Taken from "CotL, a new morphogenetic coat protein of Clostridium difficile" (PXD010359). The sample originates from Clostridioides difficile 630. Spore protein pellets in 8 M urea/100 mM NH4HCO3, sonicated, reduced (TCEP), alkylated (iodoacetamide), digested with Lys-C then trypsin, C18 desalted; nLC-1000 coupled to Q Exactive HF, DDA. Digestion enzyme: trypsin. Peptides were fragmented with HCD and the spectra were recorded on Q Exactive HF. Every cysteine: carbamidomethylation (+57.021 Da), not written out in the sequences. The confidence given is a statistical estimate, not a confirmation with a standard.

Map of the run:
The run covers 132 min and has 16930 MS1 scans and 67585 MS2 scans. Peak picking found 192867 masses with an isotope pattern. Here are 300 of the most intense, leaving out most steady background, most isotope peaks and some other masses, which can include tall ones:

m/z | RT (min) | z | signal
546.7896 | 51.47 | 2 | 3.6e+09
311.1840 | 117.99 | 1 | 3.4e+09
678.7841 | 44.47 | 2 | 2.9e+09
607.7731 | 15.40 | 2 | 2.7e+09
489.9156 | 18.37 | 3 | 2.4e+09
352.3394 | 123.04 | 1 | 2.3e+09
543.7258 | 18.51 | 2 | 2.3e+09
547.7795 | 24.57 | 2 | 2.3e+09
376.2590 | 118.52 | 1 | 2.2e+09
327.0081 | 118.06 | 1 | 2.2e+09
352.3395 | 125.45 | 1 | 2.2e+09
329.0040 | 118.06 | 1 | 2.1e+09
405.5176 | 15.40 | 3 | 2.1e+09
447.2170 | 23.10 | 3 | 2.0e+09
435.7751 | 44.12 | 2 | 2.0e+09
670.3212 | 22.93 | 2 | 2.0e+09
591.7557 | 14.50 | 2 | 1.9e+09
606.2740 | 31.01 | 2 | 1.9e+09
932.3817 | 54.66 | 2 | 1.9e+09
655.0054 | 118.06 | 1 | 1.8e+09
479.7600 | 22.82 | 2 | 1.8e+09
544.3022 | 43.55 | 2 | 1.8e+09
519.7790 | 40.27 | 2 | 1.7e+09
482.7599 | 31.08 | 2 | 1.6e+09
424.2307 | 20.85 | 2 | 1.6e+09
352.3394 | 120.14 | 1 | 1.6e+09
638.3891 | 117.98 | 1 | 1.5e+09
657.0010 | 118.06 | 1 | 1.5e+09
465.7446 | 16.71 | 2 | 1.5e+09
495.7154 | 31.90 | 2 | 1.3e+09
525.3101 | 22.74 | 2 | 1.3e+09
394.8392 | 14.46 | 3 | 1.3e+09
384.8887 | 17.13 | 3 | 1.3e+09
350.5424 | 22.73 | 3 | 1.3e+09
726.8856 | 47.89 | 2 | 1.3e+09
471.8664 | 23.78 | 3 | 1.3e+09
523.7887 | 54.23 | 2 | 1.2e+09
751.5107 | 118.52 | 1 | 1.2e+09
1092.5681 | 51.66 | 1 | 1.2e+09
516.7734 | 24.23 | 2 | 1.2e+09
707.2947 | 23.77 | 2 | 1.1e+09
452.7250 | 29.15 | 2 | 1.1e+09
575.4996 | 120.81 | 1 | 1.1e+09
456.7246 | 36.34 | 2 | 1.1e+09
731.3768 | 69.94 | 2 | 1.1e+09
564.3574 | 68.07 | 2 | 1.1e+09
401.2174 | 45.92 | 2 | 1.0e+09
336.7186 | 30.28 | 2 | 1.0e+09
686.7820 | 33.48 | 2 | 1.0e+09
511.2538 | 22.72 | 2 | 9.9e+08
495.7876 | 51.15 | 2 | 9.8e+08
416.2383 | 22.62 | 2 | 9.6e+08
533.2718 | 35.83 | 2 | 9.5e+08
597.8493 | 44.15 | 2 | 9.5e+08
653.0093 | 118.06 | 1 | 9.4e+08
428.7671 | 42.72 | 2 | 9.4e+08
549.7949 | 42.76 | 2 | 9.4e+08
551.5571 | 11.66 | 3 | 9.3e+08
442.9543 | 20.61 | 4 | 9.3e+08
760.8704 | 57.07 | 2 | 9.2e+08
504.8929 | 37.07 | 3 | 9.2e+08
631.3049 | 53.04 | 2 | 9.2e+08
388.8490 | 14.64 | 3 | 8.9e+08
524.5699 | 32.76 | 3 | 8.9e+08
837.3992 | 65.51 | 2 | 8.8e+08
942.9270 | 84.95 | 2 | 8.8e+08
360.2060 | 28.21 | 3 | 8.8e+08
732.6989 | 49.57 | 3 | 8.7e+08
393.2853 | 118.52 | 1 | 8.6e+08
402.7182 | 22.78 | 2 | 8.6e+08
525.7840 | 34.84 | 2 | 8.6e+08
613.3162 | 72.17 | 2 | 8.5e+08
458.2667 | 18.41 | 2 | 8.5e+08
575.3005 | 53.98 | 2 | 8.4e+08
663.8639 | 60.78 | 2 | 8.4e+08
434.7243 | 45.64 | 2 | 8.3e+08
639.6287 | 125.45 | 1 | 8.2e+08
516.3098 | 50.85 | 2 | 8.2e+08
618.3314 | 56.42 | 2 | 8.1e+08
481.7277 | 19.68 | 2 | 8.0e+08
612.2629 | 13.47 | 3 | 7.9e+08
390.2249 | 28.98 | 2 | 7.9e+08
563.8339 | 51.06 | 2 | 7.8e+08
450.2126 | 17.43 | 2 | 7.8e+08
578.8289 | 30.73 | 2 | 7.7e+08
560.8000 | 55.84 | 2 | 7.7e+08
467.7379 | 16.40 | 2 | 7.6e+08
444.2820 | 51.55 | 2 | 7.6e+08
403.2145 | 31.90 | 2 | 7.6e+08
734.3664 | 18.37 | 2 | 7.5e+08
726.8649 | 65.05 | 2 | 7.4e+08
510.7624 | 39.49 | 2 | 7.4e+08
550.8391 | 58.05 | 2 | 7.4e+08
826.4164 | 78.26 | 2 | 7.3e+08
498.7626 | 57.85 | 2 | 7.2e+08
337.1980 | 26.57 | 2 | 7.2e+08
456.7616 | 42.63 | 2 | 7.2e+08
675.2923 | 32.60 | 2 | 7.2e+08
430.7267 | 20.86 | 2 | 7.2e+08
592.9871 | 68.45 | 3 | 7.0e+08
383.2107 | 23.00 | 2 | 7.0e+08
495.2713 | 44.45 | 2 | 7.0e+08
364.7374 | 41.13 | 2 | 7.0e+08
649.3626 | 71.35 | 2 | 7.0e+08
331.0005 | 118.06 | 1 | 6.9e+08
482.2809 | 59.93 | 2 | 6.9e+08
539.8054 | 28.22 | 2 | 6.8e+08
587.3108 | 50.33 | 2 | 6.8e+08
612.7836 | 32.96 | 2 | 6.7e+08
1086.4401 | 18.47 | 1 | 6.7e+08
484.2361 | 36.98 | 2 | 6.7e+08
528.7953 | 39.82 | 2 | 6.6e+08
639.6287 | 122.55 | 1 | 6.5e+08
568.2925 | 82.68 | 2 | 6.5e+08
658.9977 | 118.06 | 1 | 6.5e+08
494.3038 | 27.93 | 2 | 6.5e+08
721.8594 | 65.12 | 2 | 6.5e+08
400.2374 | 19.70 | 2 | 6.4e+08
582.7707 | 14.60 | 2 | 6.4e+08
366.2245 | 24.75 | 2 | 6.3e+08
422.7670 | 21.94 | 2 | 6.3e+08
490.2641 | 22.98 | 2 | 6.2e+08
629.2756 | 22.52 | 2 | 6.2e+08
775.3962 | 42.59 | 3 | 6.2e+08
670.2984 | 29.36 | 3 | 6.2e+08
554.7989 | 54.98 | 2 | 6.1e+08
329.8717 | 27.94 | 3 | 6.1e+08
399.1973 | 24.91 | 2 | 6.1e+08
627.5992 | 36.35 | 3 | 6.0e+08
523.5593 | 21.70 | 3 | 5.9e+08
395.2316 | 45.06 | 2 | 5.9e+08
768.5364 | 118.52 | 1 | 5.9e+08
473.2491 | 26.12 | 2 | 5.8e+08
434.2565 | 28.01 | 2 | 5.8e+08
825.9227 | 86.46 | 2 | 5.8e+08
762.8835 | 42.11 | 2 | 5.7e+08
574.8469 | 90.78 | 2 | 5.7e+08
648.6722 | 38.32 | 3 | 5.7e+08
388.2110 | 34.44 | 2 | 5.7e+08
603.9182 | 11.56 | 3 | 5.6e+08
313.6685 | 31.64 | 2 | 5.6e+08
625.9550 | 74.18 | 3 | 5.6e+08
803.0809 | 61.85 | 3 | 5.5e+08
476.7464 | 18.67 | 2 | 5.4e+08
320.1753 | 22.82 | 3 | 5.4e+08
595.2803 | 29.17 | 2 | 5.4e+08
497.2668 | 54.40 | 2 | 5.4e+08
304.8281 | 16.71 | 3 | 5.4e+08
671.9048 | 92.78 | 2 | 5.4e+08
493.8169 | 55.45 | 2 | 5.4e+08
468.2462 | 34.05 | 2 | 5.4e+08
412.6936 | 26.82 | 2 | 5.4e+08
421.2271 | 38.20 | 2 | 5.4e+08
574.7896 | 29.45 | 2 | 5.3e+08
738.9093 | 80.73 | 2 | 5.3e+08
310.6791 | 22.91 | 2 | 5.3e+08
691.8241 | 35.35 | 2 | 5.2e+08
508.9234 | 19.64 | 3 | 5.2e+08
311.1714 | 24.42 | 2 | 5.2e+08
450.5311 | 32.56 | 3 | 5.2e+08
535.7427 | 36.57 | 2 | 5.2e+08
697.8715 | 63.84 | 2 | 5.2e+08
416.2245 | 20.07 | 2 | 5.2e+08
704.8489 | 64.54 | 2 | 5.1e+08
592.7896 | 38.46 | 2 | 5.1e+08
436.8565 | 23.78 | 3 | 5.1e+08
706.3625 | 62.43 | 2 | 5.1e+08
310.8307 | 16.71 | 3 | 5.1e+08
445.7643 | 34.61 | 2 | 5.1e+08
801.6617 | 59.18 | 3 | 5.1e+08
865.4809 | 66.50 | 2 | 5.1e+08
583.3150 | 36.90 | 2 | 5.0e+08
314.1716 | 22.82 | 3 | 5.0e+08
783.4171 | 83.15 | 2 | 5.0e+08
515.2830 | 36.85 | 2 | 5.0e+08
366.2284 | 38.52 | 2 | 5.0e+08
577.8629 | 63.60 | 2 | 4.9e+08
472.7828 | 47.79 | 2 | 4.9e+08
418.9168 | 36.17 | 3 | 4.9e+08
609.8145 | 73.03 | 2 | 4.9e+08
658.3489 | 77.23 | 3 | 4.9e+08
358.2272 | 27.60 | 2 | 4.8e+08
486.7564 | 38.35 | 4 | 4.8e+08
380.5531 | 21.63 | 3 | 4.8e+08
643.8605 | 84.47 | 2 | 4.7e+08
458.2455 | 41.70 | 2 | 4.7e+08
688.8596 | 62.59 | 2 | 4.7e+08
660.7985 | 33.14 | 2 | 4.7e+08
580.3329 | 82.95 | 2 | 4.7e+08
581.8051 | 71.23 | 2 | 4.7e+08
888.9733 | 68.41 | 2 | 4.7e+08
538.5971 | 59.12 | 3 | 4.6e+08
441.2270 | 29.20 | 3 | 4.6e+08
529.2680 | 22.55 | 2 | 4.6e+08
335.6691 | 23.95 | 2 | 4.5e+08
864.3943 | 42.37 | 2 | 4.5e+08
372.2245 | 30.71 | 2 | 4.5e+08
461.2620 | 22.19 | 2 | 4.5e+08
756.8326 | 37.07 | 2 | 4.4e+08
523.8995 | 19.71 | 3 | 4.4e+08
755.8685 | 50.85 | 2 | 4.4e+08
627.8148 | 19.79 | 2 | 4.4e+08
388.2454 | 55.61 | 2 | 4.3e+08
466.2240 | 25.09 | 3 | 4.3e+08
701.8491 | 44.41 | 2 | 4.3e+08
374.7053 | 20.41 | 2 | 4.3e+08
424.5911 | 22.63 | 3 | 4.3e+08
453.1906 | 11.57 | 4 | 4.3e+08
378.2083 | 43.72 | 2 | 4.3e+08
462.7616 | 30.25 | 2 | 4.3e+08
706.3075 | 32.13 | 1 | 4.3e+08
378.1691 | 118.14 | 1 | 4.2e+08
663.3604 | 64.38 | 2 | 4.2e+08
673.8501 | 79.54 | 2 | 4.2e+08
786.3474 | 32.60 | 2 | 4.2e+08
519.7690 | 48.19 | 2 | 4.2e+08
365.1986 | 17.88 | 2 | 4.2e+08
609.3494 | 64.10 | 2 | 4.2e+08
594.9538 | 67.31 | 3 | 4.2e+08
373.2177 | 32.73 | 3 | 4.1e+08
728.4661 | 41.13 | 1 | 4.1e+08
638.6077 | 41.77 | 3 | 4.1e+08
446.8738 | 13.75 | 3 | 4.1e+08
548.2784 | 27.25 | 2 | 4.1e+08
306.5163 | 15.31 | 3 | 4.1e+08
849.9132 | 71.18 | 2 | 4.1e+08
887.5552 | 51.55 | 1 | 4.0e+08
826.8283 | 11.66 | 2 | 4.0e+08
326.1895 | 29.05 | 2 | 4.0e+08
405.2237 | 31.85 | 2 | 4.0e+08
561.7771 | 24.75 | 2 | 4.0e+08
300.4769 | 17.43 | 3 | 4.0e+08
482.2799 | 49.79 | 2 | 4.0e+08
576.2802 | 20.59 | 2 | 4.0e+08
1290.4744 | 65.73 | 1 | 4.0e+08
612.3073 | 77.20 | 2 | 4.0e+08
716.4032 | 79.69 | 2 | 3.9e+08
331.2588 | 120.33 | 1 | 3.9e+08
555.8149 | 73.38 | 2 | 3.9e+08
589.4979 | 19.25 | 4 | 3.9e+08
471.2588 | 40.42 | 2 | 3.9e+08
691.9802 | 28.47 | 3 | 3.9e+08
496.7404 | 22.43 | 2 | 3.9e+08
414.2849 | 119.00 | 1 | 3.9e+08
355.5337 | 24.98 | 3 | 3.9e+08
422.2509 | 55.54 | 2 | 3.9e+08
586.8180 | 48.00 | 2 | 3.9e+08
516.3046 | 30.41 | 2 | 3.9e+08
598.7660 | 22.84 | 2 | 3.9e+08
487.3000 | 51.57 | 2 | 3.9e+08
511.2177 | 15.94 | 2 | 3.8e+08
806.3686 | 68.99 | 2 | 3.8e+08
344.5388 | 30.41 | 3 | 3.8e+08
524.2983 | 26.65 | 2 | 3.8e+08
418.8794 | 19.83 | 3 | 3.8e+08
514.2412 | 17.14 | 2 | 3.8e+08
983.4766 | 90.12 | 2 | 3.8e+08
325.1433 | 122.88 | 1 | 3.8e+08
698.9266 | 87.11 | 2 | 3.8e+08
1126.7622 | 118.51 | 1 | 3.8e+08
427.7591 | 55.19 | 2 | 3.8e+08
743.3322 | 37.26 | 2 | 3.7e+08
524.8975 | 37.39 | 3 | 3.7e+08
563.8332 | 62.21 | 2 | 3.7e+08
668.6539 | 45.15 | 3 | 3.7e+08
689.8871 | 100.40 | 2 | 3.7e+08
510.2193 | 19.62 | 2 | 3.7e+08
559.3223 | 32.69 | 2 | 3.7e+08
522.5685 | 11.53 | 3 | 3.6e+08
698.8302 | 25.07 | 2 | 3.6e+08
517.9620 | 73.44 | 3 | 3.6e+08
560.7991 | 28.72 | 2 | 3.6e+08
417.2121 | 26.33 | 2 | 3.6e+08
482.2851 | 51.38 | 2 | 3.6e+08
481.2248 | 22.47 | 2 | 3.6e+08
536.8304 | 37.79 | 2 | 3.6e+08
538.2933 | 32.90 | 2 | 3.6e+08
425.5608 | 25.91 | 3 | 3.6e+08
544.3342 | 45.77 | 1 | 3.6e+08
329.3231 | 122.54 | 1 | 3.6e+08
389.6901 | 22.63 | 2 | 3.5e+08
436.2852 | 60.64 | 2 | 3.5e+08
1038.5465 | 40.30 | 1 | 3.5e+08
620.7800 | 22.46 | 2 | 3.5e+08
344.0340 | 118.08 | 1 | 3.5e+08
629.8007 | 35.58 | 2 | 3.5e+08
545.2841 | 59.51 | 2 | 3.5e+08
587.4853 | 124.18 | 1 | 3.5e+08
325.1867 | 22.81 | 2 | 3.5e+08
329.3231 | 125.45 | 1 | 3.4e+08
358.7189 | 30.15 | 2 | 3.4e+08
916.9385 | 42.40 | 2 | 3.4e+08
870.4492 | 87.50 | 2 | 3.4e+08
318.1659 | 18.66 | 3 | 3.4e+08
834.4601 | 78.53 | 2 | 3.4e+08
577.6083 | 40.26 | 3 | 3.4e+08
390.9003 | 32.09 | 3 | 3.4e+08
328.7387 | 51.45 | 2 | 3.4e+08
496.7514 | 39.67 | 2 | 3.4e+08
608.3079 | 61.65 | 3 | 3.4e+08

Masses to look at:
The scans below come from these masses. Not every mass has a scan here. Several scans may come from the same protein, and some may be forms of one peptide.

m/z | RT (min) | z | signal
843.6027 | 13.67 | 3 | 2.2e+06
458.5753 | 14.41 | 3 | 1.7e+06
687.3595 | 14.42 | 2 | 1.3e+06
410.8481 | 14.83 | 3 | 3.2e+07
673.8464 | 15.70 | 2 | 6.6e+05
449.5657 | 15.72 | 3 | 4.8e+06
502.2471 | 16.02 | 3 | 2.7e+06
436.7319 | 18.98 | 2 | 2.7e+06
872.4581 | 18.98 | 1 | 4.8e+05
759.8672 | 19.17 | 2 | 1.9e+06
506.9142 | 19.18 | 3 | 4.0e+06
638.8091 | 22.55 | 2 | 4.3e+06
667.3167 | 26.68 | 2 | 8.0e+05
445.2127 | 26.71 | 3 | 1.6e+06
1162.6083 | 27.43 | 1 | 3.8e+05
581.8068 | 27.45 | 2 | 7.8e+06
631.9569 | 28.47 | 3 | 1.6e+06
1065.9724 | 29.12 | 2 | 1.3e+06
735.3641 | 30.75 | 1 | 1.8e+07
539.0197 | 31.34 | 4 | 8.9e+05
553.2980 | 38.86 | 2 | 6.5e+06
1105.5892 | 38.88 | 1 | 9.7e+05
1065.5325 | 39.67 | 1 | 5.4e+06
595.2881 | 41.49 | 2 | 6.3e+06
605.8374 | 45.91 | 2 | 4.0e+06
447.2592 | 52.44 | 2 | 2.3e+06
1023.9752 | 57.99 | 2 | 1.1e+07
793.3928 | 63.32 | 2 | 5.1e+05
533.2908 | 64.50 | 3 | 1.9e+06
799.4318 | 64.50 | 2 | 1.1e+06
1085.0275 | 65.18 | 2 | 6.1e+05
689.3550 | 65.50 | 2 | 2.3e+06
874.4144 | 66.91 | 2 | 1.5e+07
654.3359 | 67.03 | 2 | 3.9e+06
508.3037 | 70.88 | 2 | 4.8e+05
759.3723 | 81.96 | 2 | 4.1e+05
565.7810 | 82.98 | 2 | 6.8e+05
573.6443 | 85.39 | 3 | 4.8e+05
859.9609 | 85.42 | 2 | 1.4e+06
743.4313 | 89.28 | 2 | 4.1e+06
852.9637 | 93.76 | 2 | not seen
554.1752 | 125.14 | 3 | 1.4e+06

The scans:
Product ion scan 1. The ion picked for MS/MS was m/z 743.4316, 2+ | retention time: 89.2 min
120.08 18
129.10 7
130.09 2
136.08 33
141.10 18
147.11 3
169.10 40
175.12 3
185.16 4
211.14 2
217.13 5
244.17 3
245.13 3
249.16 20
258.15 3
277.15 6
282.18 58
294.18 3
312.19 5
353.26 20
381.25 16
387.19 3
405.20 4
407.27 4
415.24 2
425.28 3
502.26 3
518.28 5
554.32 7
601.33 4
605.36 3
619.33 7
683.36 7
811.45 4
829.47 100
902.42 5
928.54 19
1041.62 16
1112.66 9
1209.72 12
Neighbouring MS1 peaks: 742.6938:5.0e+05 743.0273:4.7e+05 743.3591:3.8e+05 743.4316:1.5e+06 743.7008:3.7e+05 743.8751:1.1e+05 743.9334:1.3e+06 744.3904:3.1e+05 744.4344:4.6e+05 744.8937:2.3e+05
What it could be:
1. LYPALVPLTIEEK, near certain, 99%
Annotation:
m/z 829.47: y7
m/z 282.18: int. PAL
m/z 169.10: int. PA
m/z 136.08: imm. Y
m/z 249.16: a2
m/z 928.54: y8
m/z 141.10: int. PA-CO
m/z 381.25: int. PALV
m/z 1041.62: y9
m/z 1209.72: y11
m/z 1112.66: y10
m/z 619.33: y5
m/z 129.10: y1-H2O
m/z 683.36: int. PLTIEE
m/z 554.32: int. PLTIE
m/z 277.15: b2
m/z 312.19: int. PLT
m/z 518.28: y4
m/z 811.45: y7-H2O
m/z 405.20: y3
m/z 605.36: y11 2+
m/z 147.11: y1
m/z 294.18: int. PLT-H2O
m/z 387.19: y3-H2O
m/z 258.15: y2-H2O
m/z 425.28: int. PLTI
m/z 130.09: y1-NH3
m/z 415.24: y7 2+
m/z 211.14: int. PL

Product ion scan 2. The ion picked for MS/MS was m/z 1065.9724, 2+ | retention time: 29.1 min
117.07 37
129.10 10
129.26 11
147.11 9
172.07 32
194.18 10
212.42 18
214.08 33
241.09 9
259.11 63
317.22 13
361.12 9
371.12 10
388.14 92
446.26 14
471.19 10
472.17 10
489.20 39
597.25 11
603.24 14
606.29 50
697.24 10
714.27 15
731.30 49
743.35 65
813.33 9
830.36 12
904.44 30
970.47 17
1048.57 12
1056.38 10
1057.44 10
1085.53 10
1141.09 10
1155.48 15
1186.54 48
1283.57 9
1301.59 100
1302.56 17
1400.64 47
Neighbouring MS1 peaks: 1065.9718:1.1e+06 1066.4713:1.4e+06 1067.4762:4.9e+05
What it could be: not identified

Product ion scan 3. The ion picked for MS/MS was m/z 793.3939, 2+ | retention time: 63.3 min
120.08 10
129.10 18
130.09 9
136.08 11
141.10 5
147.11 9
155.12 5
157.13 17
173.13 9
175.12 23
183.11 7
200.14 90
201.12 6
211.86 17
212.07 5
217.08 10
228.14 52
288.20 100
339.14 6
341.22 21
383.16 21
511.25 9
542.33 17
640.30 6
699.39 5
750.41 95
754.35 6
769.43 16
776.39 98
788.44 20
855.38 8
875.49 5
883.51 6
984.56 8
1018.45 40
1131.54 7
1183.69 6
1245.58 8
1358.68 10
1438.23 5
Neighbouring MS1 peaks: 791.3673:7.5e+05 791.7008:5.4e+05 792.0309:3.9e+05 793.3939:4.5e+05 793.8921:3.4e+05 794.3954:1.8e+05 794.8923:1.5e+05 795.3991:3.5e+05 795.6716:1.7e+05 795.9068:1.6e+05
What it could be:
1. NILNIYTNESNYK, near certain, 99%
Annotation:
m/z 200.14: a2
m/z 228.14: b2
m/z 1018.45: y8
m/z 341.22: b3
m/z 129.10: y1-H2O
m/z 136.08: imm. Y
m/z 130.09: y1-NH3
m/z 147.11: y1
m/z 511.25: y4
m/z 855.38: y7
m/z 1245.58: y10
m/z 1131.54: y9
m/z 754.35: y6
m/z 640.30: y5

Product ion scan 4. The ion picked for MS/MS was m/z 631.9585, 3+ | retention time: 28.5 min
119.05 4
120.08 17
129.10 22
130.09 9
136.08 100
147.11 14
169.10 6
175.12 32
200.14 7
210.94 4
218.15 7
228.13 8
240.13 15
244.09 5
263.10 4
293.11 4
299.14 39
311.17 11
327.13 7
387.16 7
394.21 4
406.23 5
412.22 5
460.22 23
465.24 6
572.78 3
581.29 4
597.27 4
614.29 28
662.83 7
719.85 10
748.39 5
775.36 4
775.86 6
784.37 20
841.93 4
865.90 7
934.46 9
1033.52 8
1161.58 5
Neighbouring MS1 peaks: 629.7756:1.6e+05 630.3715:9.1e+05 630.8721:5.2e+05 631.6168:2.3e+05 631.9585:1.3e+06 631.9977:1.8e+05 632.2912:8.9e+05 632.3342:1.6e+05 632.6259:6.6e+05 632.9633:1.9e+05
What it could be: no confident match

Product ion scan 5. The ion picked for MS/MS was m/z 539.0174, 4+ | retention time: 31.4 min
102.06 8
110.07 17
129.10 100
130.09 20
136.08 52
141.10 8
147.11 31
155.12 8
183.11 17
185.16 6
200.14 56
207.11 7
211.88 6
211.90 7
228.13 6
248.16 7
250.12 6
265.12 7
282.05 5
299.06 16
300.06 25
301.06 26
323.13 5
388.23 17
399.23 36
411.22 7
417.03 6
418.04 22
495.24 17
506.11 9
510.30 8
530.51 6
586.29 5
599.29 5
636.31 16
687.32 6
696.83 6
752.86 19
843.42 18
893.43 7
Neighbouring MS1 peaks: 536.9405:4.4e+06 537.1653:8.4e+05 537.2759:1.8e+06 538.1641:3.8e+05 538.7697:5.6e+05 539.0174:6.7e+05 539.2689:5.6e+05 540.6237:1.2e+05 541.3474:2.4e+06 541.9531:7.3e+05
What it could be:
1. NLEYKIEEENDHKVYTK isolated at M+1, very likely, 85%
2. NLEYKIEEEN[Deamidated]DHKVYTK, long shot, 10%
3. N[Deamidated]LEYKIEEENDHKVYTK, long shot, 5%
Annotation (best match):
m/z 129.10: y1-H2O
m/z 200.14: a2
m/z 136.08: imm. Y
m/z 147.11: y1
m/z 130.09: y1-NH3
m/z 752.86: y12 2+
m/z 110.07: imm. H
m/z 388.23: y6 2+
m/z 102.06: imm. E
m/z 510.30: y4
m/z 411.22: y3
m/z 248.16: y2
m/z 687.32: y11-H2O 2+
m/z 228.13: b2
m/z 599.29: y14 3+

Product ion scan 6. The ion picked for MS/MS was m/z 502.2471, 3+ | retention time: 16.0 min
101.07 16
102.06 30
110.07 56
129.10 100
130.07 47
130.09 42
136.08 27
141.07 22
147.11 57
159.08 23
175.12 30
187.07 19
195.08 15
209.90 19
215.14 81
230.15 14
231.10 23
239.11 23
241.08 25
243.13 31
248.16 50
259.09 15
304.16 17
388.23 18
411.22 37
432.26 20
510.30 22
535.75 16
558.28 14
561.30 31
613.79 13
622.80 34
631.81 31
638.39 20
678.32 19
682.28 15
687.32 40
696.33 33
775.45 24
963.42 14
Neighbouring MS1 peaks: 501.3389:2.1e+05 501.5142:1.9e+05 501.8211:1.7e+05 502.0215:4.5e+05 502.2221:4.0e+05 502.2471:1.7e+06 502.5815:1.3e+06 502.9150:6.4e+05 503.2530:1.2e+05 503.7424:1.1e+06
What it could be:
1. IEEENDHKVYTK, near certain, 99%
Annotation:
m/z 129.10: y1-H2O
m/z 215.14: a2
m/z 147.11: y1
m/z 110.07: imm. H
m/z 248.16: y2
m/z 130.09: y1-NH3
m/z 687.32: y11-H2O 2+
m/z 411.22: y3
m/z 622.80: y10-H2O 2+
m/z 696.33: y11 2+
m/z 243.13: b2
m/z 631.81: y10 2+
m/z 102.06: imm. E
m/z 136.08: imm. Y
m/z 241.08: int. EE-H2O
m/z 775.45: y6
m/z 231.10: int. EE-CO
m/z 510.30: y4
m/z 638.39: y5
m/z 388.23: y6 2+
m/z 259.09: int. EE
m/z 558.28: y9-H2O 2+
m/z 230.15: y2-H2O

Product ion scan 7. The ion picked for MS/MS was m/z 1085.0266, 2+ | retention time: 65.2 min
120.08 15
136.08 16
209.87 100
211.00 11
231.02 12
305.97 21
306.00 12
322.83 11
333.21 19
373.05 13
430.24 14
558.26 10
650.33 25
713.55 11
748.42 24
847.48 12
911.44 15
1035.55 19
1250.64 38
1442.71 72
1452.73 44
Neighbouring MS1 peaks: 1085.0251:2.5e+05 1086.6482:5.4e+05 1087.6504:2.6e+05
What it could be:
1. LTCN[Deamidated]GTTGINTGMVTSGGISVK, toss-up, 60%
Annotation:
m/z 1250.64: y13
m/z 748.42: y8
m/z 333.21: y3
m/z 1035.55: y11
m/z 847.48: y9

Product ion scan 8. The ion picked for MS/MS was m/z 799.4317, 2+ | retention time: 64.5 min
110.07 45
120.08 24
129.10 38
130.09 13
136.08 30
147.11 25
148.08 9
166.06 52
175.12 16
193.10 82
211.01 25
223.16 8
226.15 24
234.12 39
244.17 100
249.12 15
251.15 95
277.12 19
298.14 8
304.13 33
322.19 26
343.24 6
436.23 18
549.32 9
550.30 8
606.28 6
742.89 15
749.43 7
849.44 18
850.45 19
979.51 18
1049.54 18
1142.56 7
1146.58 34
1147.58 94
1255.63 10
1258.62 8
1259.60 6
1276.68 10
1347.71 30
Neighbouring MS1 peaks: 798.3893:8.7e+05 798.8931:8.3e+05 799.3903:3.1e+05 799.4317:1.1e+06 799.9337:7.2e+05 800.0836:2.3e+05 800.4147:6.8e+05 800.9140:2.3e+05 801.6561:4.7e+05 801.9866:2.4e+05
What it could be:
1. IHANLTVTEFEVPK, near certain, 99%
Annotation:
m/z 244.17: y2
m/z 251.15: b2
m/z 110.07: imm. H
m/z 129.10: y1-H2O
m/z 1347.71: y12
m/z 322.19: b3
m/z 147.11: y1
m/z 120.08: imm. F
m/z 226.15: y2-H2O
m/z 277.12: int. EF
m/z 849.44: y7
m/z 436.23: b4
m/z 979.51: b9
m/z 1049.54: y9
m/z 249.12: int. EF-CO
m/z 742.89: y13 2+
m/z 130.09: y1-NH3
m/z 1276.68: y11
m/z 1255.63: b11
m/z 549.32: b5
m/z 223.16: a2
m/z 749.43: b7
m/z 343.24: y3

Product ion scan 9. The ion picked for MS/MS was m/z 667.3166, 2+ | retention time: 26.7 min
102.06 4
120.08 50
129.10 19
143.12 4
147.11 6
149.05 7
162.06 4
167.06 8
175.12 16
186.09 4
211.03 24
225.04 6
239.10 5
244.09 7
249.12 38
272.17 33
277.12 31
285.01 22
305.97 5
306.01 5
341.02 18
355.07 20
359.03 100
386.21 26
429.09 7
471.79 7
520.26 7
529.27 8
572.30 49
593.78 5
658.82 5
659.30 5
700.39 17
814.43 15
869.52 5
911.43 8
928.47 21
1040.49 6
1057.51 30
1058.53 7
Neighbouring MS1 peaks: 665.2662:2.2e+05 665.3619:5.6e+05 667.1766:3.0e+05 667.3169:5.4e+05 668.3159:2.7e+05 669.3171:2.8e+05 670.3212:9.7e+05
What it could be:
1. FEENNKWNPR, near certain, 99%
Annotation:
m/z 120.08: imm. F
m/z 572.30: y4
m/z 249.12: a2
m/z 272.17: y2
m/z 277.12: b2
m/z 1057.51: y8
m/z 386.21: y3
m/z 928.47: y7
m/z 700.39: y5
m/z 175.12: y1
m/z 814.43: y6
m/z 529.27: y8 2+
m/z 911.43: y7-NH3
m/z 520.26: y8-H2O 2+
m/z 244.09: int. EN
m/z 1040.49: y8-NH3
m/z 593.78: y9 2+
m/z 102.06: imm. E

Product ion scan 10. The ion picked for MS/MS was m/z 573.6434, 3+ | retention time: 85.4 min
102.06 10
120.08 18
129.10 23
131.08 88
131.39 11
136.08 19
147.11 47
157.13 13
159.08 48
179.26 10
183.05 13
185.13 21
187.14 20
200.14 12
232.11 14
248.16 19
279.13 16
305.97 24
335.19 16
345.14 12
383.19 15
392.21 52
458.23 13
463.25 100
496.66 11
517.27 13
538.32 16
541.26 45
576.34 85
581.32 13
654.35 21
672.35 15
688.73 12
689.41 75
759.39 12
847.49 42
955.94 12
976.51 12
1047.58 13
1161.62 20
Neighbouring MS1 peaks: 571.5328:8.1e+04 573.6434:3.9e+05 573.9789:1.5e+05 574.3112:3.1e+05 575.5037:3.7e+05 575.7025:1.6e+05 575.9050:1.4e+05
What it could be:
1. SAADLTLAESALLAGSTK, near certain, 99%
Annotation:
m/z 463.25: y5
m/z 131.08: a2
m/z 576.34: y6
m/z 689.41: y7
m/z 392.21: y4
m/z 159.08: b2
m/z 147.11: y1
m/z 541.26: b6-H2O
m/z 847.49: y9
m/z 129.10: y1-H2O
m/z 654.35: b7-H2O
m/z 185.13: int. LA
m/z 248.16: y2
m/z 335.19: y3
m/z 672.35: b7
m/z 1047.58: y11
m/z 157.13: int. LA-CO
m/z 458.23: b5
m/z 345.14: b4
m/z 102.06: imm. E

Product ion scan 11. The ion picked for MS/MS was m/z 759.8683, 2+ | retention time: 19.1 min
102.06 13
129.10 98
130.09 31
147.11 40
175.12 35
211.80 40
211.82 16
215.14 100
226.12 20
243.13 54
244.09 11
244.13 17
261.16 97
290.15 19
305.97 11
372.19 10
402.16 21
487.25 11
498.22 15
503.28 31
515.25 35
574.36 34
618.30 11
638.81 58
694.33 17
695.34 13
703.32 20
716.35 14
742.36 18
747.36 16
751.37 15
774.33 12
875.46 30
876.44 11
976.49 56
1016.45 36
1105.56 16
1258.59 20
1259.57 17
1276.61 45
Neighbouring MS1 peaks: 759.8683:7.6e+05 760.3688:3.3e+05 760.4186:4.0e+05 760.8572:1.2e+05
What it could be:
1. LEGNETKEDLENK, near certain, 99%
Annotation:
m/z 215.14: a2
m/z 129.10: y1-H2O
m/z 261.16: y2
m/z 638.81: y11 2+
m/z 976.49: y8
m/z 243.13: b2
m/z 1276.61: y11
m/z 147.11: y1
m/z 1016.45: b9
m/z 130.09: y1-NH3
m/z 503.28: y4
m/z 875.46: y7
m/z 402.16: int. GNET
m/z 703.32: y12 2+
m/z 1258.59: b11
m/z 1259.57: y11-NH3
m/z 694.33: y12-H2O 2+
m/z 244.13: y2-NH3
m/z 747.36: y6
m/z 1105.56: y9
m/z 751.37: parent-NH3 2+
m/z 102.06: imm. E
m/z 244.09: int. NE
m/z 618.30: y5
m/z 372.19: y3-H2O

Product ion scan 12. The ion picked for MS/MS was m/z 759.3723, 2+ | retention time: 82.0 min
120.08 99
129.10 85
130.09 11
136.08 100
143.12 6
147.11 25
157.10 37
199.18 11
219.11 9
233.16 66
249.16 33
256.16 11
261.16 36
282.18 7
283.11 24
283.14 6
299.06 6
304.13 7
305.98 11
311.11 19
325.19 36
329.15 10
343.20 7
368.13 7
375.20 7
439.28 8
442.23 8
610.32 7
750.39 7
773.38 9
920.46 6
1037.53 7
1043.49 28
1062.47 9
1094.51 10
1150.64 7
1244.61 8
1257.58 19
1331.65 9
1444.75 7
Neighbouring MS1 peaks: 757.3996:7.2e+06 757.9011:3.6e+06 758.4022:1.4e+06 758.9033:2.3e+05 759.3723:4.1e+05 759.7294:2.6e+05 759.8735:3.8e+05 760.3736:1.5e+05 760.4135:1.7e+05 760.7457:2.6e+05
What it could be:
1. FLYSSFYTFTNK, very likely, 90%
Annotation:
m/z 136.08: imm. Y
m/z 120.08: imm. F
m/z 129.10: y1-H2O
m/z 233.16: a2
m/z 261.16: b2
m/z 147.11: y1
m/z 1257.58: b10
m/z 130.09: y1-NH3
m/z 1094.51: y9
m/z 773.38: y6
m/z 610.32: y5
m/z 920.46: y7

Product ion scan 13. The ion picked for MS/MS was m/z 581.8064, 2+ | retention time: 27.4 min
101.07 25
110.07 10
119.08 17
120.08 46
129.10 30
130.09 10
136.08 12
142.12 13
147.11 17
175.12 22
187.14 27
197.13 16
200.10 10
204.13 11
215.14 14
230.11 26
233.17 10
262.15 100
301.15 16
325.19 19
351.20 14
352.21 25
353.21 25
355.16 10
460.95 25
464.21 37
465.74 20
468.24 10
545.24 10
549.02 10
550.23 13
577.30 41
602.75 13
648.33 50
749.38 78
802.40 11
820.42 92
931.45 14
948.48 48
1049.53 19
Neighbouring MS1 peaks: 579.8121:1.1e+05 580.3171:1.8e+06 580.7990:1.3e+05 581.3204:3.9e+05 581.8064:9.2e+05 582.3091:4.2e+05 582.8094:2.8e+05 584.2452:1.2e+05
What it could be:
1. ITQATALSDSR, near certain, 99%
Annotation:
m/z 262.15: y2
m/z 820.42: y8
m/z 749.38: y7
m/z 648.33: y6
m/z 948.48: y9
m/z 577.30: y5
m/z 464.21: y4
m/z 187.14: a2
m/z 230.11: int. TQ
m/z 101.07: imm. Q
m/z 175.12: y1
m/z 465.74: y9-H2O 2+
m/z 1049.53: y10
m/z 325.19: b3-H2O
m/z 197.13: b2-H2O
m/z 301.15: int. TQA
m/z 215.14: b2
m/z 931.45: y9-NH3
m/z 802.40: y8-H2O
m/z 200.10: int. QA

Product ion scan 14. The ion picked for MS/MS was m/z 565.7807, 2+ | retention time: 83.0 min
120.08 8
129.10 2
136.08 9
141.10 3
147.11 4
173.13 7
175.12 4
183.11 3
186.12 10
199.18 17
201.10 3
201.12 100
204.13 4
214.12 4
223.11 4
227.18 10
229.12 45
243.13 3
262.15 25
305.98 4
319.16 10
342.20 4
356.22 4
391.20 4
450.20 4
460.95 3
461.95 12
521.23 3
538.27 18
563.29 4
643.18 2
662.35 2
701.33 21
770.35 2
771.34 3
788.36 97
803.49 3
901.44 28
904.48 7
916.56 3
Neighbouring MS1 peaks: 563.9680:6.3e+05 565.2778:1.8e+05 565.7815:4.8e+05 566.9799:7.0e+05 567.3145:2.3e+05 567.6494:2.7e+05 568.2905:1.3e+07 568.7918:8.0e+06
What it could be:
1. DLISYFESR isolated at M+1, near certain, 99%
Annotation:
m/z 201.12: a2
m/z 788.36: y6
m/z 229.12: b2
m/z 901.44: y7
m/z 262.15: y2
m/z 701.33: y5
m/z 538.27: y4
m/z 199.18: int. LI-CO
m/z 227.18: int. LI
m/z 136.08: imm. Y
m/z 120.08: imm. F
m/z 175.12: y1
m/z 391.20: y3
m/z 342.20: b3
m/z 521.23: y4-NH3
m/z 771.34: y6-NH3
m/z 770.35: y6-H2O

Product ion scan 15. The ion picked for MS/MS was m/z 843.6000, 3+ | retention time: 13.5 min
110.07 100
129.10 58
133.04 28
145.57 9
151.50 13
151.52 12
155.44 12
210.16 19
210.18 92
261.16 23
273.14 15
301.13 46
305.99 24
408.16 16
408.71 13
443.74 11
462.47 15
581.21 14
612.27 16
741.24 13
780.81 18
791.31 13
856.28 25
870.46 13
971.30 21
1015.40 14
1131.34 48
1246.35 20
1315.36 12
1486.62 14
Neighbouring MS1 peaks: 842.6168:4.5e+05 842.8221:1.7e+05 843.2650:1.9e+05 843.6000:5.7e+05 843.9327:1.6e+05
What it could be: not identified

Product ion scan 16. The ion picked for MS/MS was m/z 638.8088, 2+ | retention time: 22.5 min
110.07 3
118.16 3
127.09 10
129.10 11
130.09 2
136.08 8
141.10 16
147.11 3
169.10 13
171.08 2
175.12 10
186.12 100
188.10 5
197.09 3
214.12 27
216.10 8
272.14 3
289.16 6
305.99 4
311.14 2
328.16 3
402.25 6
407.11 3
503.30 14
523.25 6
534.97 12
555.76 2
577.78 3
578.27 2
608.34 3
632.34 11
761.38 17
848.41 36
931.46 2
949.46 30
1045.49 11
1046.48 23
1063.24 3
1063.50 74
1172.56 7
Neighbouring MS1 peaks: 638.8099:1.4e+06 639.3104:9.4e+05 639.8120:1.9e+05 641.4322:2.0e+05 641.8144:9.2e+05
What it could be:
1. NVNTSEETLNR, near certain, 99%
Annotation:
m/z 186.12: a2
m/z 1063.50: y9
m/z 848.41: y7
m/z 949.46: y8
m/z 214.12: b2
m/z 1046.48: y9-NH3
m/z 761.38: y6
m/z 503.30: y4
m/z 1045.49: y9-H2O
m/z 632.34: y5
m/z 175.12: y1
m/z 216.10: int. NT
m/z 289.16: y2
m/z 523.25: y9-H2O 2+
m/z 402.25: y3
m/z 188.10: int. NT-CO
m/z 272.14: y2-NH3
m/z 328.16: b3
m/z 197.09: b2-NH3
m/z 931.46: y8-H2O
m/z 311.14: b3-NH3

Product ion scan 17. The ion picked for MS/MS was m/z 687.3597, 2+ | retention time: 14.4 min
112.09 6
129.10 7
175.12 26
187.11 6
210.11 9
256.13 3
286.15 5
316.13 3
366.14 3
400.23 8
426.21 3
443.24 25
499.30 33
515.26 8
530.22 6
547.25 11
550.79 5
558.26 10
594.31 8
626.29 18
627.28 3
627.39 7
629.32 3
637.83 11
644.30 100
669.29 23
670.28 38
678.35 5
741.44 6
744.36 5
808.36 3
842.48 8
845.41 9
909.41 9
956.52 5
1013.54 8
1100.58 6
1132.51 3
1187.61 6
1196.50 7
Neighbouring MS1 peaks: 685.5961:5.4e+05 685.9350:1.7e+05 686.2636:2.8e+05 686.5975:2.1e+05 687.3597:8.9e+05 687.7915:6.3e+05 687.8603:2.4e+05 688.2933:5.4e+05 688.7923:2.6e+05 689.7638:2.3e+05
What it could be:
1. VSSSGNTNKPINR, near certain, 99%
Annotation:
m/z 499.30: y4
m/z 175.12: y1
m/z 637.83: y12 2+
m/z 594.31: y11 2+
m/z 842.48: y7
m/z 1013.54: y9
m/z 627.39: y5
m/z 741.44: y6
m/z 187.11: b2
m/z 1100.58: y10
m/z 1187.61: y11
m/z 112.09: imm. R-NH3
m/z 550.79: y10 2+
m/z 678.35: parent-H2O 2+
m/z 956.52: y8
m/z 256.13: b3-H2O
m/z 629.32: y12-NH3 2+

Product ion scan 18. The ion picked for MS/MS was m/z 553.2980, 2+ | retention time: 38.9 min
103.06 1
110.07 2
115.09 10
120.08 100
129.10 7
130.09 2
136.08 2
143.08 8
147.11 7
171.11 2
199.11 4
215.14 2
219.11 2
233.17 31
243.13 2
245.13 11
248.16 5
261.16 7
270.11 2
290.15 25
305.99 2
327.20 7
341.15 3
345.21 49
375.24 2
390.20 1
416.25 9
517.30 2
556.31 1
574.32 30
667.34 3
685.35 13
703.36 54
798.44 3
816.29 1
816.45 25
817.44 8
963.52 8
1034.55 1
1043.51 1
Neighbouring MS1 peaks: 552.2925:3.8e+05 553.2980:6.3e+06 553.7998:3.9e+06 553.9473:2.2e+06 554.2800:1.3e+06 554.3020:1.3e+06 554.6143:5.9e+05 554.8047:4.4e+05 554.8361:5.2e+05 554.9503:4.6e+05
What it could be:
1. AAFIEGTAPTK, near certain, 99%
Annotation:
m/z 120.08: imm. F
m/z 703.36: y7
m/z 345.21: y3
m/z 233.17: int. FI-CO
m/z 574.32: y6
m/z 290.15: b3
m/z 816.45: y8
m/z 685.35: y7-H2O
m/z 115.09: a2
m/z 416.25: y4
m/z 143.08: b2
m/z 963.52: y9
m/z 261.16: int. FI
m/z 147.11: y1
m/z 327.20: y3-H2O
m/z 129.10: y1-H2O
m/z 248.16: y2
m/z 199.11: int. PT
m/z 798.44: y8-H2O
m/z 215.14: int. IE-CO
m/z 171.11: int. PT-CO
m/z 219.11: int. AF
m/z 517.30: y5
m/z 243.13: int. IE
m/z 130.09: y1-NH3
m/z 1034.55: y10
m/z 556.31: y6-H2O

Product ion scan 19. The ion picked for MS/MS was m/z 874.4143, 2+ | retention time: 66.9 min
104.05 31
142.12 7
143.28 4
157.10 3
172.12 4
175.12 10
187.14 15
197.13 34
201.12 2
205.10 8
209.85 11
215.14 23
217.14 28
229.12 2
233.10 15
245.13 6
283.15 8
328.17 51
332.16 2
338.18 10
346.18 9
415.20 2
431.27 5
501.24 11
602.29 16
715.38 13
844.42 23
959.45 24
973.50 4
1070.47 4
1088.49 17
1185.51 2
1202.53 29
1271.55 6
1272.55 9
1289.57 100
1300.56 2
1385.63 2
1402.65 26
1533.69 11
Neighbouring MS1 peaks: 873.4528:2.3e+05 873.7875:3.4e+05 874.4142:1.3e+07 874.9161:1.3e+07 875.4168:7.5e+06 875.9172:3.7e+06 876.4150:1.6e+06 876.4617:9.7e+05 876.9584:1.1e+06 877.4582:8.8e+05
What it could be: none found

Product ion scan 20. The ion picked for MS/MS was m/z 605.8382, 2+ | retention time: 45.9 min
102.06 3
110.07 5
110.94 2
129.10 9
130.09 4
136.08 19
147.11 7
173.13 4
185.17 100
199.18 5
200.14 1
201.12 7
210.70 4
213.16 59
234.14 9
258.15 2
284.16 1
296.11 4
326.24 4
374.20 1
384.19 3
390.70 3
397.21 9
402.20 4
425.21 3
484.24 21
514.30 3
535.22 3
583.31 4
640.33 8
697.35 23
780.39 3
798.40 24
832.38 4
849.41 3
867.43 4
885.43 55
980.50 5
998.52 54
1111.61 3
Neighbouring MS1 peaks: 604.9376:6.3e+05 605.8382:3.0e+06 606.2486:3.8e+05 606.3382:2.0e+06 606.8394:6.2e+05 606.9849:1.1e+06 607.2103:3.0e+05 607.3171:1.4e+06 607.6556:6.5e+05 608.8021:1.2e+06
What it could be:
1. VIISTGGVSYSK, near certain, 99%
Annotation:
m/z 185.17: a2
m/z 213.16: b2
m/z 885.43: y9
m/z 998.52: y10
m/z 798.40: y8
m/z 697.35: y7
m/z 484.24: y4
m/z 136.08: imm. Y
m/z 397.21: y3
m/z 234.14: y2
m/z 129.10: y1-H2O
m/z 640.33: y6
m/z 201.12: int. IS
m/z 147.11: y1
m/z 980.50: y10-H2O
m/z 173.13: int. IS-CO
m/z 326.24: b3
m/z 583.31: y5
m/z 130.09: y1-NH3
m/z 867.43: y9-H2O
m/z 390.70: y8-H2O 2+
m/z 1111.61: y11
m/z 780.39: y8-H2O

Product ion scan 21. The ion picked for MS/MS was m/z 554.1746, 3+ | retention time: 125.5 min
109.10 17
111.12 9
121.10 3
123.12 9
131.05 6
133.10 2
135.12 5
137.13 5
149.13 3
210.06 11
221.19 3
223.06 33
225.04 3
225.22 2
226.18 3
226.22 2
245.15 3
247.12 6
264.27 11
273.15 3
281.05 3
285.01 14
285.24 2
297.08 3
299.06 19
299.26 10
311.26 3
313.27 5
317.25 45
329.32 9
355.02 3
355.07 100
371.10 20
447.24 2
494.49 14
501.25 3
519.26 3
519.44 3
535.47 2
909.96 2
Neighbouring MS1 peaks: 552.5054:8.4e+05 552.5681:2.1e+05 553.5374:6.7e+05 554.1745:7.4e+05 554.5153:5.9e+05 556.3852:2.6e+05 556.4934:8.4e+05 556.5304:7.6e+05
What it could be: unidentified

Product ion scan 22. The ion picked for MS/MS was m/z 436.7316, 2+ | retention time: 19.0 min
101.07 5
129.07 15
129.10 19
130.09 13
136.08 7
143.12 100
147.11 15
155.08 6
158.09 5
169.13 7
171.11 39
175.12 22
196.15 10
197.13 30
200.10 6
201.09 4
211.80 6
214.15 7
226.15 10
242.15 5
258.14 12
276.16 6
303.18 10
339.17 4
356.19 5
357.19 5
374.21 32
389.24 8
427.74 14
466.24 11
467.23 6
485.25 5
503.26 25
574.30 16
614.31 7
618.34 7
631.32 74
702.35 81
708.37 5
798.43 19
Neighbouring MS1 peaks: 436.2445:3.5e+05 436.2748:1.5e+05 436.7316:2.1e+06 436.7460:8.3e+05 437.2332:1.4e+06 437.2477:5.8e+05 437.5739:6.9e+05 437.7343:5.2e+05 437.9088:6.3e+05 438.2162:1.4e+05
What it could be:
1. GLAGAEAGAR, near certain, 99%
Annotation:
m/z 143.12: a2
m/z 702.35: y8
m/z 631.32: y7
m/z 171.11: b2
m/z 374.21: y4
m/z 503.26: y5
m/z 175.12: y1
m/z 574.30: y6
m/z 129.07: int. AG
m/z 303.18: y3
m/z 214.15: a3
m/z 200.10: int. AGA
m/z 242.15: b3
m/z 357.19: y4-NH3
m/z 485.25: y5-H2O
m/z 158.09: y1-NH3
m/z 101.07: int. AG-CO
m/z 201.09: int. AE

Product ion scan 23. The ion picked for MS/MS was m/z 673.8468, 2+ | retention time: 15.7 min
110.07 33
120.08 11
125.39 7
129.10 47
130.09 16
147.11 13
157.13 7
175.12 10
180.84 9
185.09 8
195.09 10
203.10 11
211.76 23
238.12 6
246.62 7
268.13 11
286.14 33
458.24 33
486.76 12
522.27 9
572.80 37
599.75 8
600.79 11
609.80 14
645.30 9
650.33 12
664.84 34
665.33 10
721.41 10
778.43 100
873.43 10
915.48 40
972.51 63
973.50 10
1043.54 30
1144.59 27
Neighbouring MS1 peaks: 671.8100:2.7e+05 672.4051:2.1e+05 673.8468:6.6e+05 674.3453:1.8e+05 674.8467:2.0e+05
What it could be:
1. TTTAGHGSMSLRK, near certain, 99%
Annotation:
m/z 778.43: y7
m/z 972.51: y9
m/z 129.10: y1-H2O
m/z 915.48: y8
m/z 572.80: y11 2+
m/z 664.84: parent-H2O 2+
m/z 110.07: imm. H
m/z 458.24: y8 2+
m/z 286.14: b3-H2O
m/z 1043.54: y10
m/z 1144.59: y11
m/z 130.09: y1-NH3
m/z 147.11: y1
m/z 486.76: y9 2+
m/z 203.10: b2
m/z 600.79: b12 2+
m/z 665.33: parent-NH3 2+
m/z 721.41: y6
m/z 195.09: int. GH
m/z 522.27: y10 2+
m/z 185.09: b2-H2O

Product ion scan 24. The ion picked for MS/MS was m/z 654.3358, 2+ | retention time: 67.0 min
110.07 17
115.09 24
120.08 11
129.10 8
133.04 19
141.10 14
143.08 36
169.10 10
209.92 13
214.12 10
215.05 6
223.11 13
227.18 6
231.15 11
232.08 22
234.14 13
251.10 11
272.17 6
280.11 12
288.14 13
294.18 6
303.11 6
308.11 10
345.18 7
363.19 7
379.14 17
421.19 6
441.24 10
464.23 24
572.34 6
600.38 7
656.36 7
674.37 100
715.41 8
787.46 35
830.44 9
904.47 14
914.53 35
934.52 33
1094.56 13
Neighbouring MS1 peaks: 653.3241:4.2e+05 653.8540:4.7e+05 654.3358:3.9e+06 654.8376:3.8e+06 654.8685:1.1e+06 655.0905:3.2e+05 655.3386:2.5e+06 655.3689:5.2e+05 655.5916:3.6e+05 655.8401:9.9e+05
What it could be:
1. AAACFLPLTESK, near certain, 99%
Annotation:
m/z 674.37: y6
m/z 143.08: b2
m/z 787.46: y7
m/z 934.52: y8
m/z 464.23: y4
m/z 115.09: a2
m/z 232.08: int. AC
m/z 133.04: imm. C(cam)
m/z 379.14: int. ACF
m/z 234.14: y2
m/z 1094.56: y9
m/z 280.11: int. CF-CO
m/z 120.08: imm. F
m/z 308.11: int. CF
m/z 441.24: int. PLTE
m/z 214.12: b3
m/z 129.10: y1-H2O
m/z 656.36: y6-H2O
m/z 363.19: y3
m/z 345.18: y3-H2O
m/z 303.11: int. AAC
m/z 421.19: int. CFL

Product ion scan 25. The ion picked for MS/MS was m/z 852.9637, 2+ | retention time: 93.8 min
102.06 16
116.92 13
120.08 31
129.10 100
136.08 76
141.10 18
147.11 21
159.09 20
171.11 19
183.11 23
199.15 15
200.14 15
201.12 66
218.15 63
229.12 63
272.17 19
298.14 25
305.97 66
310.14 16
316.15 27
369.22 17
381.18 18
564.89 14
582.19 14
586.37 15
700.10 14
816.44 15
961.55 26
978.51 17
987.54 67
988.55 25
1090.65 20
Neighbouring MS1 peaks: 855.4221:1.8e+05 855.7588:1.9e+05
What it could be: unidentified

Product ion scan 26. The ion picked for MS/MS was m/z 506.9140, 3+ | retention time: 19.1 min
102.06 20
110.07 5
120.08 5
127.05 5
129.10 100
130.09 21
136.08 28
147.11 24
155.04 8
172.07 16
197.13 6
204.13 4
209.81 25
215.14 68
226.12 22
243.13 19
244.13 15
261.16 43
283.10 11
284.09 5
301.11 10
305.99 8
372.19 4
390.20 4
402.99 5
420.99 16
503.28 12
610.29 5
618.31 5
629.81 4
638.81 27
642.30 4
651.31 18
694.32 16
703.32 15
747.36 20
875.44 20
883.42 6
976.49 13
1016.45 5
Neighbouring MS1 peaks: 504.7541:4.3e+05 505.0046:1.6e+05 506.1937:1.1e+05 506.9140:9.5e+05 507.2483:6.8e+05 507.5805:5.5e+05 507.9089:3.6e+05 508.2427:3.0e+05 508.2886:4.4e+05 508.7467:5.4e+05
Same neutral mass as scan 11, in a different charge state and at about the same time. The peaks in common include that scan's y2, y4, y5, y6, y7, y8, y11 2+ and y12 2+.
What it could be:
1. LEGNETKEDLENK, near certain, 99%
Annotation:
m/z 129.10: y1-H2O
m/z 215.14: a2
m/z 261.16: y2
m/z 638.81: y11 2+
m/z 147.11: y1
m/z 130.09: y1-NH3
m/z 102.06: imm. E
m/z 747.36: y6
m/z 875.44: y7
m/z 243.13: b2
m/z 172.07: int. GN
m/z 694.32: y12-H2O 2+
m/z 703.32: y12 2+
m/z 244.13: y2-NH3
m/z 976.49: y8
m/z 503.28: y4
m/z 283.10: int. EGN-H2O
m/z 301.11: int. EGN
m/z 883.42: b8-H2O
m/z 618.31: y5
m/z 1016.45: b9
m/z 610.29: y10 2+
m/z 390.20: y3
m/z 372.19: y3-H2O

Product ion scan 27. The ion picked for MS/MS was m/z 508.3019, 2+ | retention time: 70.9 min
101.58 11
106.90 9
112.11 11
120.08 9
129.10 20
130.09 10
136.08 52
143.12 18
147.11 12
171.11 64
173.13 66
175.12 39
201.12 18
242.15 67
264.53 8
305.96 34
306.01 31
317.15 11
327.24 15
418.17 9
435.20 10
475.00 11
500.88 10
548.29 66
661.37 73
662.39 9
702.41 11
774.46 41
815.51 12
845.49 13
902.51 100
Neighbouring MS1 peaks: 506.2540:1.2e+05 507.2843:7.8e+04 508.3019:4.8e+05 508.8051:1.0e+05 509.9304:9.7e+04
What it could be:
1. IGALIIMER, near certain, 99%
Annotation:
m/z 902.51: y8
m/z 661.37: y5
m/z 242.15: b3
m/z 548.29: y4
m/z 171.11: b2
m/z 774.46: y6
m/z 175.12: y1
m/z 143.12: a2
m/z 845.49: y7
m/z 435.20: y3
m/z 418.17: y3-NH3

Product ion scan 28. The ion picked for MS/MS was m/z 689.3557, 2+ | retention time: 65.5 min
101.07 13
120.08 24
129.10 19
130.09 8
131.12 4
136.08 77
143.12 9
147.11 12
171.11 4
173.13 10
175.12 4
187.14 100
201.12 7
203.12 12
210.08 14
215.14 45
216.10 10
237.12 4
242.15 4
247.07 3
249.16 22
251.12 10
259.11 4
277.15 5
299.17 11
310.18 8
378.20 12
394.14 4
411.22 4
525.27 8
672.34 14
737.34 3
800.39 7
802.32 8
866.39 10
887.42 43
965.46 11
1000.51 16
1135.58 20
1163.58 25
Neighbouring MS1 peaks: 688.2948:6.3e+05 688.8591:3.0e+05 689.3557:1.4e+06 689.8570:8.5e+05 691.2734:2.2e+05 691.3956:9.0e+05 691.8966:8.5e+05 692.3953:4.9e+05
What it could be:
1. TLYLSQFNTYK, near certain, 99%
Annotation:
m/z 187.14: a2
m/z 136.08: imm. Y
m/z 215.14: b2
m/z 887.42: y7
m/z 1163.58: y9
m/z 120.08: imm. F
m/z 129.10: y1-H2O
m/z 1000.51: y8
m/z 672.34: y5
m/z 101.07: imm. Q
m/z 378.20: b3
m/z 147.11: y1
m/z 216.10: int. SQ
m/z 173.13: int. LS-CO
m/z 525.27: y4
m/z 310.18: y2
m/z 130.09: y1-NH3
m/z 800.39: y6
m/z 201.12: int. LS
m/z 411.22: y3

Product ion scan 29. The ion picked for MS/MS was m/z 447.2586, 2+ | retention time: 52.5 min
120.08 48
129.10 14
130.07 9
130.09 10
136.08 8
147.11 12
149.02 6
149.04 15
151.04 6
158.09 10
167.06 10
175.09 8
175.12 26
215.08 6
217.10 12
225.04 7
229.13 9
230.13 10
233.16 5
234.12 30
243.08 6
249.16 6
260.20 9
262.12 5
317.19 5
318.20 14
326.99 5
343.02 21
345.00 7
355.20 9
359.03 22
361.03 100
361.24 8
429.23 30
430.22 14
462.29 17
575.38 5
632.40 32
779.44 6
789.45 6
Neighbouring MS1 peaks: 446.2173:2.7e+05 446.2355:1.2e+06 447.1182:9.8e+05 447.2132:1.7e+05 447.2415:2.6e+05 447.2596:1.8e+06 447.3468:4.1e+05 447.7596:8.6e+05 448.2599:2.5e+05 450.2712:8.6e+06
What it could be:
1. NFGITTLK, near certain, 99%
Annotation:
m/z 120.08: imm. F
m/z 632.40: y6
m/z 234.12: a2
m/z 462.29: y4
m/z 129.10: y1-H2O
m/z 147.11: y1
m/z 130.09: y1-NH3
m/z 260.20: y2
m/z 361.24: y3
m/z 262.12: b2
m/z 575.38: y5

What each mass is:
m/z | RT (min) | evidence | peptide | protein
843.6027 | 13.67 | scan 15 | unassigned | -
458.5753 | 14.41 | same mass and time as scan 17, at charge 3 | VSSSGNTNKPINR | Penicillin-binding protein 1A (Q189X7)
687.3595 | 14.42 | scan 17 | VSSSGNTNKPINR | Penicillin-binding protein 1A (Q189X7)
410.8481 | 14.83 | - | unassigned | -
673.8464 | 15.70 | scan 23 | TTTAGHGSMSLRK | Penicillin-binding protein 1A (Q189X7)
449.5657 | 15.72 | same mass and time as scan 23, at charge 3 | TTTAGHGSMSLRK | Penicillin-binding protein 1A (Q189X7)
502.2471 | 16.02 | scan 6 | IEEENDHKVYTK | Uncharacterized protein (Q187C5)
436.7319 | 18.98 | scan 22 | GLAGAEAGAR | Penicillin-binding protein 1A (Q189X7)
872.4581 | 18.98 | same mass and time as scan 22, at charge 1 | GLAGAEAGAR | Penicillin-binding protein 1A (Q189X7)
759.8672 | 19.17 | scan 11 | LEGNETKEDLENK | Penicillin-binding protein 1A (Q189X7)
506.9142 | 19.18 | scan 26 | LEGNETKEDLENK | Penicillin-binding protein 1A (Q189X7)
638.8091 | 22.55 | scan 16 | NVNTSEETLNR | dacA
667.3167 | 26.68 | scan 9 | FEENNKWNPR | Penicillin-binding protein 1A (Q189X7)
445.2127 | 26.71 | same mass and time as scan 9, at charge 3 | FEENNKWNPR | Penicillin-binding protein 1A (Q189X7)
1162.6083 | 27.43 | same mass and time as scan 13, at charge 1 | ITQATALSDSR | Penicillin-binding protein 1A (Q189X7)
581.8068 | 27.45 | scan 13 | ITQATALSDSR | Penicillin-binding protein 1A (Q189X7)
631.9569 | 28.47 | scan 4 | unassigned | -
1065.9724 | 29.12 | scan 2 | unassigned | -
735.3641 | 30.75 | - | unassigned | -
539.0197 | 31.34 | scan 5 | NLEYKIEEENDHKVYTK isolated at M+1 | Uncharacterized protein (Q187C5)
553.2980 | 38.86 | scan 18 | AAFIEGTAPTK | Penicillin-binding protein 1A (Q189X7)
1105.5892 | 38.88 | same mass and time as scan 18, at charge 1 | AAFIEGTAPTK | Penicillin-binding protein 1A (Q189X7)
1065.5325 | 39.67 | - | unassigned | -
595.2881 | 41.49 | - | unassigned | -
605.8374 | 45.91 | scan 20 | VIISTGGVSYSK | Uncharacterized protein (Q187C5)
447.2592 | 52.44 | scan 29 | NFGITTLK | Penicillin-binding protein 1A (Q189X7)
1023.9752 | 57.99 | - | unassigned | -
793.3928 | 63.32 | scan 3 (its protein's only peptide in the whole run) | NILNIYTNESNYK | Uncharacterized protein (Q18AI8) (rests on one peptide)
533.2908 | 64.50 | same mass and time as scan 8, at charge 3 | IHANLTVTEFEVPK | Penicillin-binding protein 1A (Q189X7)
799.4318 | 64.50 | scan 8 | IHANLTVTEFEVPK | Penicillin-binding protein 1A (Q189X7)
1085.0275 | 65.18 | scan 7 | LTCN[Deamidated]GTTGINTGMVTSGGISVK (uncertain) | Uncharacterized protein (Q187C5), if the peptide is right
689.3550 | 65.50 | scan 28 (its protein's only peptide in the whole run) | TLYLSQFNTYK | Phage-like protein (Q185X2) (rests on one peptide)
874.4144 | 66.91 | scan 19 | unassigned | -
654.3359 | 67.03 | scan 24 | AAACFLPLTESK | dacA
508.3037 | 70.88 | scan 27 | IGALIIMER | dacA
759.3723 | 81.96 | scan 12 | FLYSSFYTFTNK | Uncharacterized protein (Q187C5)
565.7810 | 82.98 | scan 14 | DLISYFESR isolated at M+1 | Uncharacterized protein (Q187C5)
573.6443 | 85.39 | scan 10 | SAADLTLAESALLAGSTK | Penicillin-binding protein 1A (Q189X7)
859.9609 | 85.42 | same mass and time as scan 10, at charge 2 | SAADLTLAESALLAGSTK | Penicillin-binding protein 1A (Q189X7)
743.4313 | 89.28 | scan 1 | LYPALVPLTIEEK | Uncharacterized protein (Q187C5)
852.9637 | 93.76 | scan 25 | unassigned | -
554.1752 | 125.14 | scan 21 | unassigned | -

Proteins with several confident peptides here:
- Scans 1, 5, 6, 12, 14 and 20: 6 peptides of Uncharacterized protein (CD630_18150, Q187C5). These scans cover residues 69-106, 173-184 and 205-217 of its 417 residues. Scan 7 may belong here too.
- Scans 8, 9, 10, 11, 13, 17, 18, 22, 23, 26 and 29: 10 peptides of Penicillin-binding protein 1A (CD630_07810, Q189X7). These scans cover residues 17-29, 221-230, 236-253, 266-278, 504-514, 519-541, 575-582, 751-764 and 785-795 of its 897 residues.
- Scans 16, 24 and 27: 3 peptides of Diadenylate cyclase (dacA, Q18CK0). These scans cover residues 111-121, 138-146 and 193-204 of its 279 residues.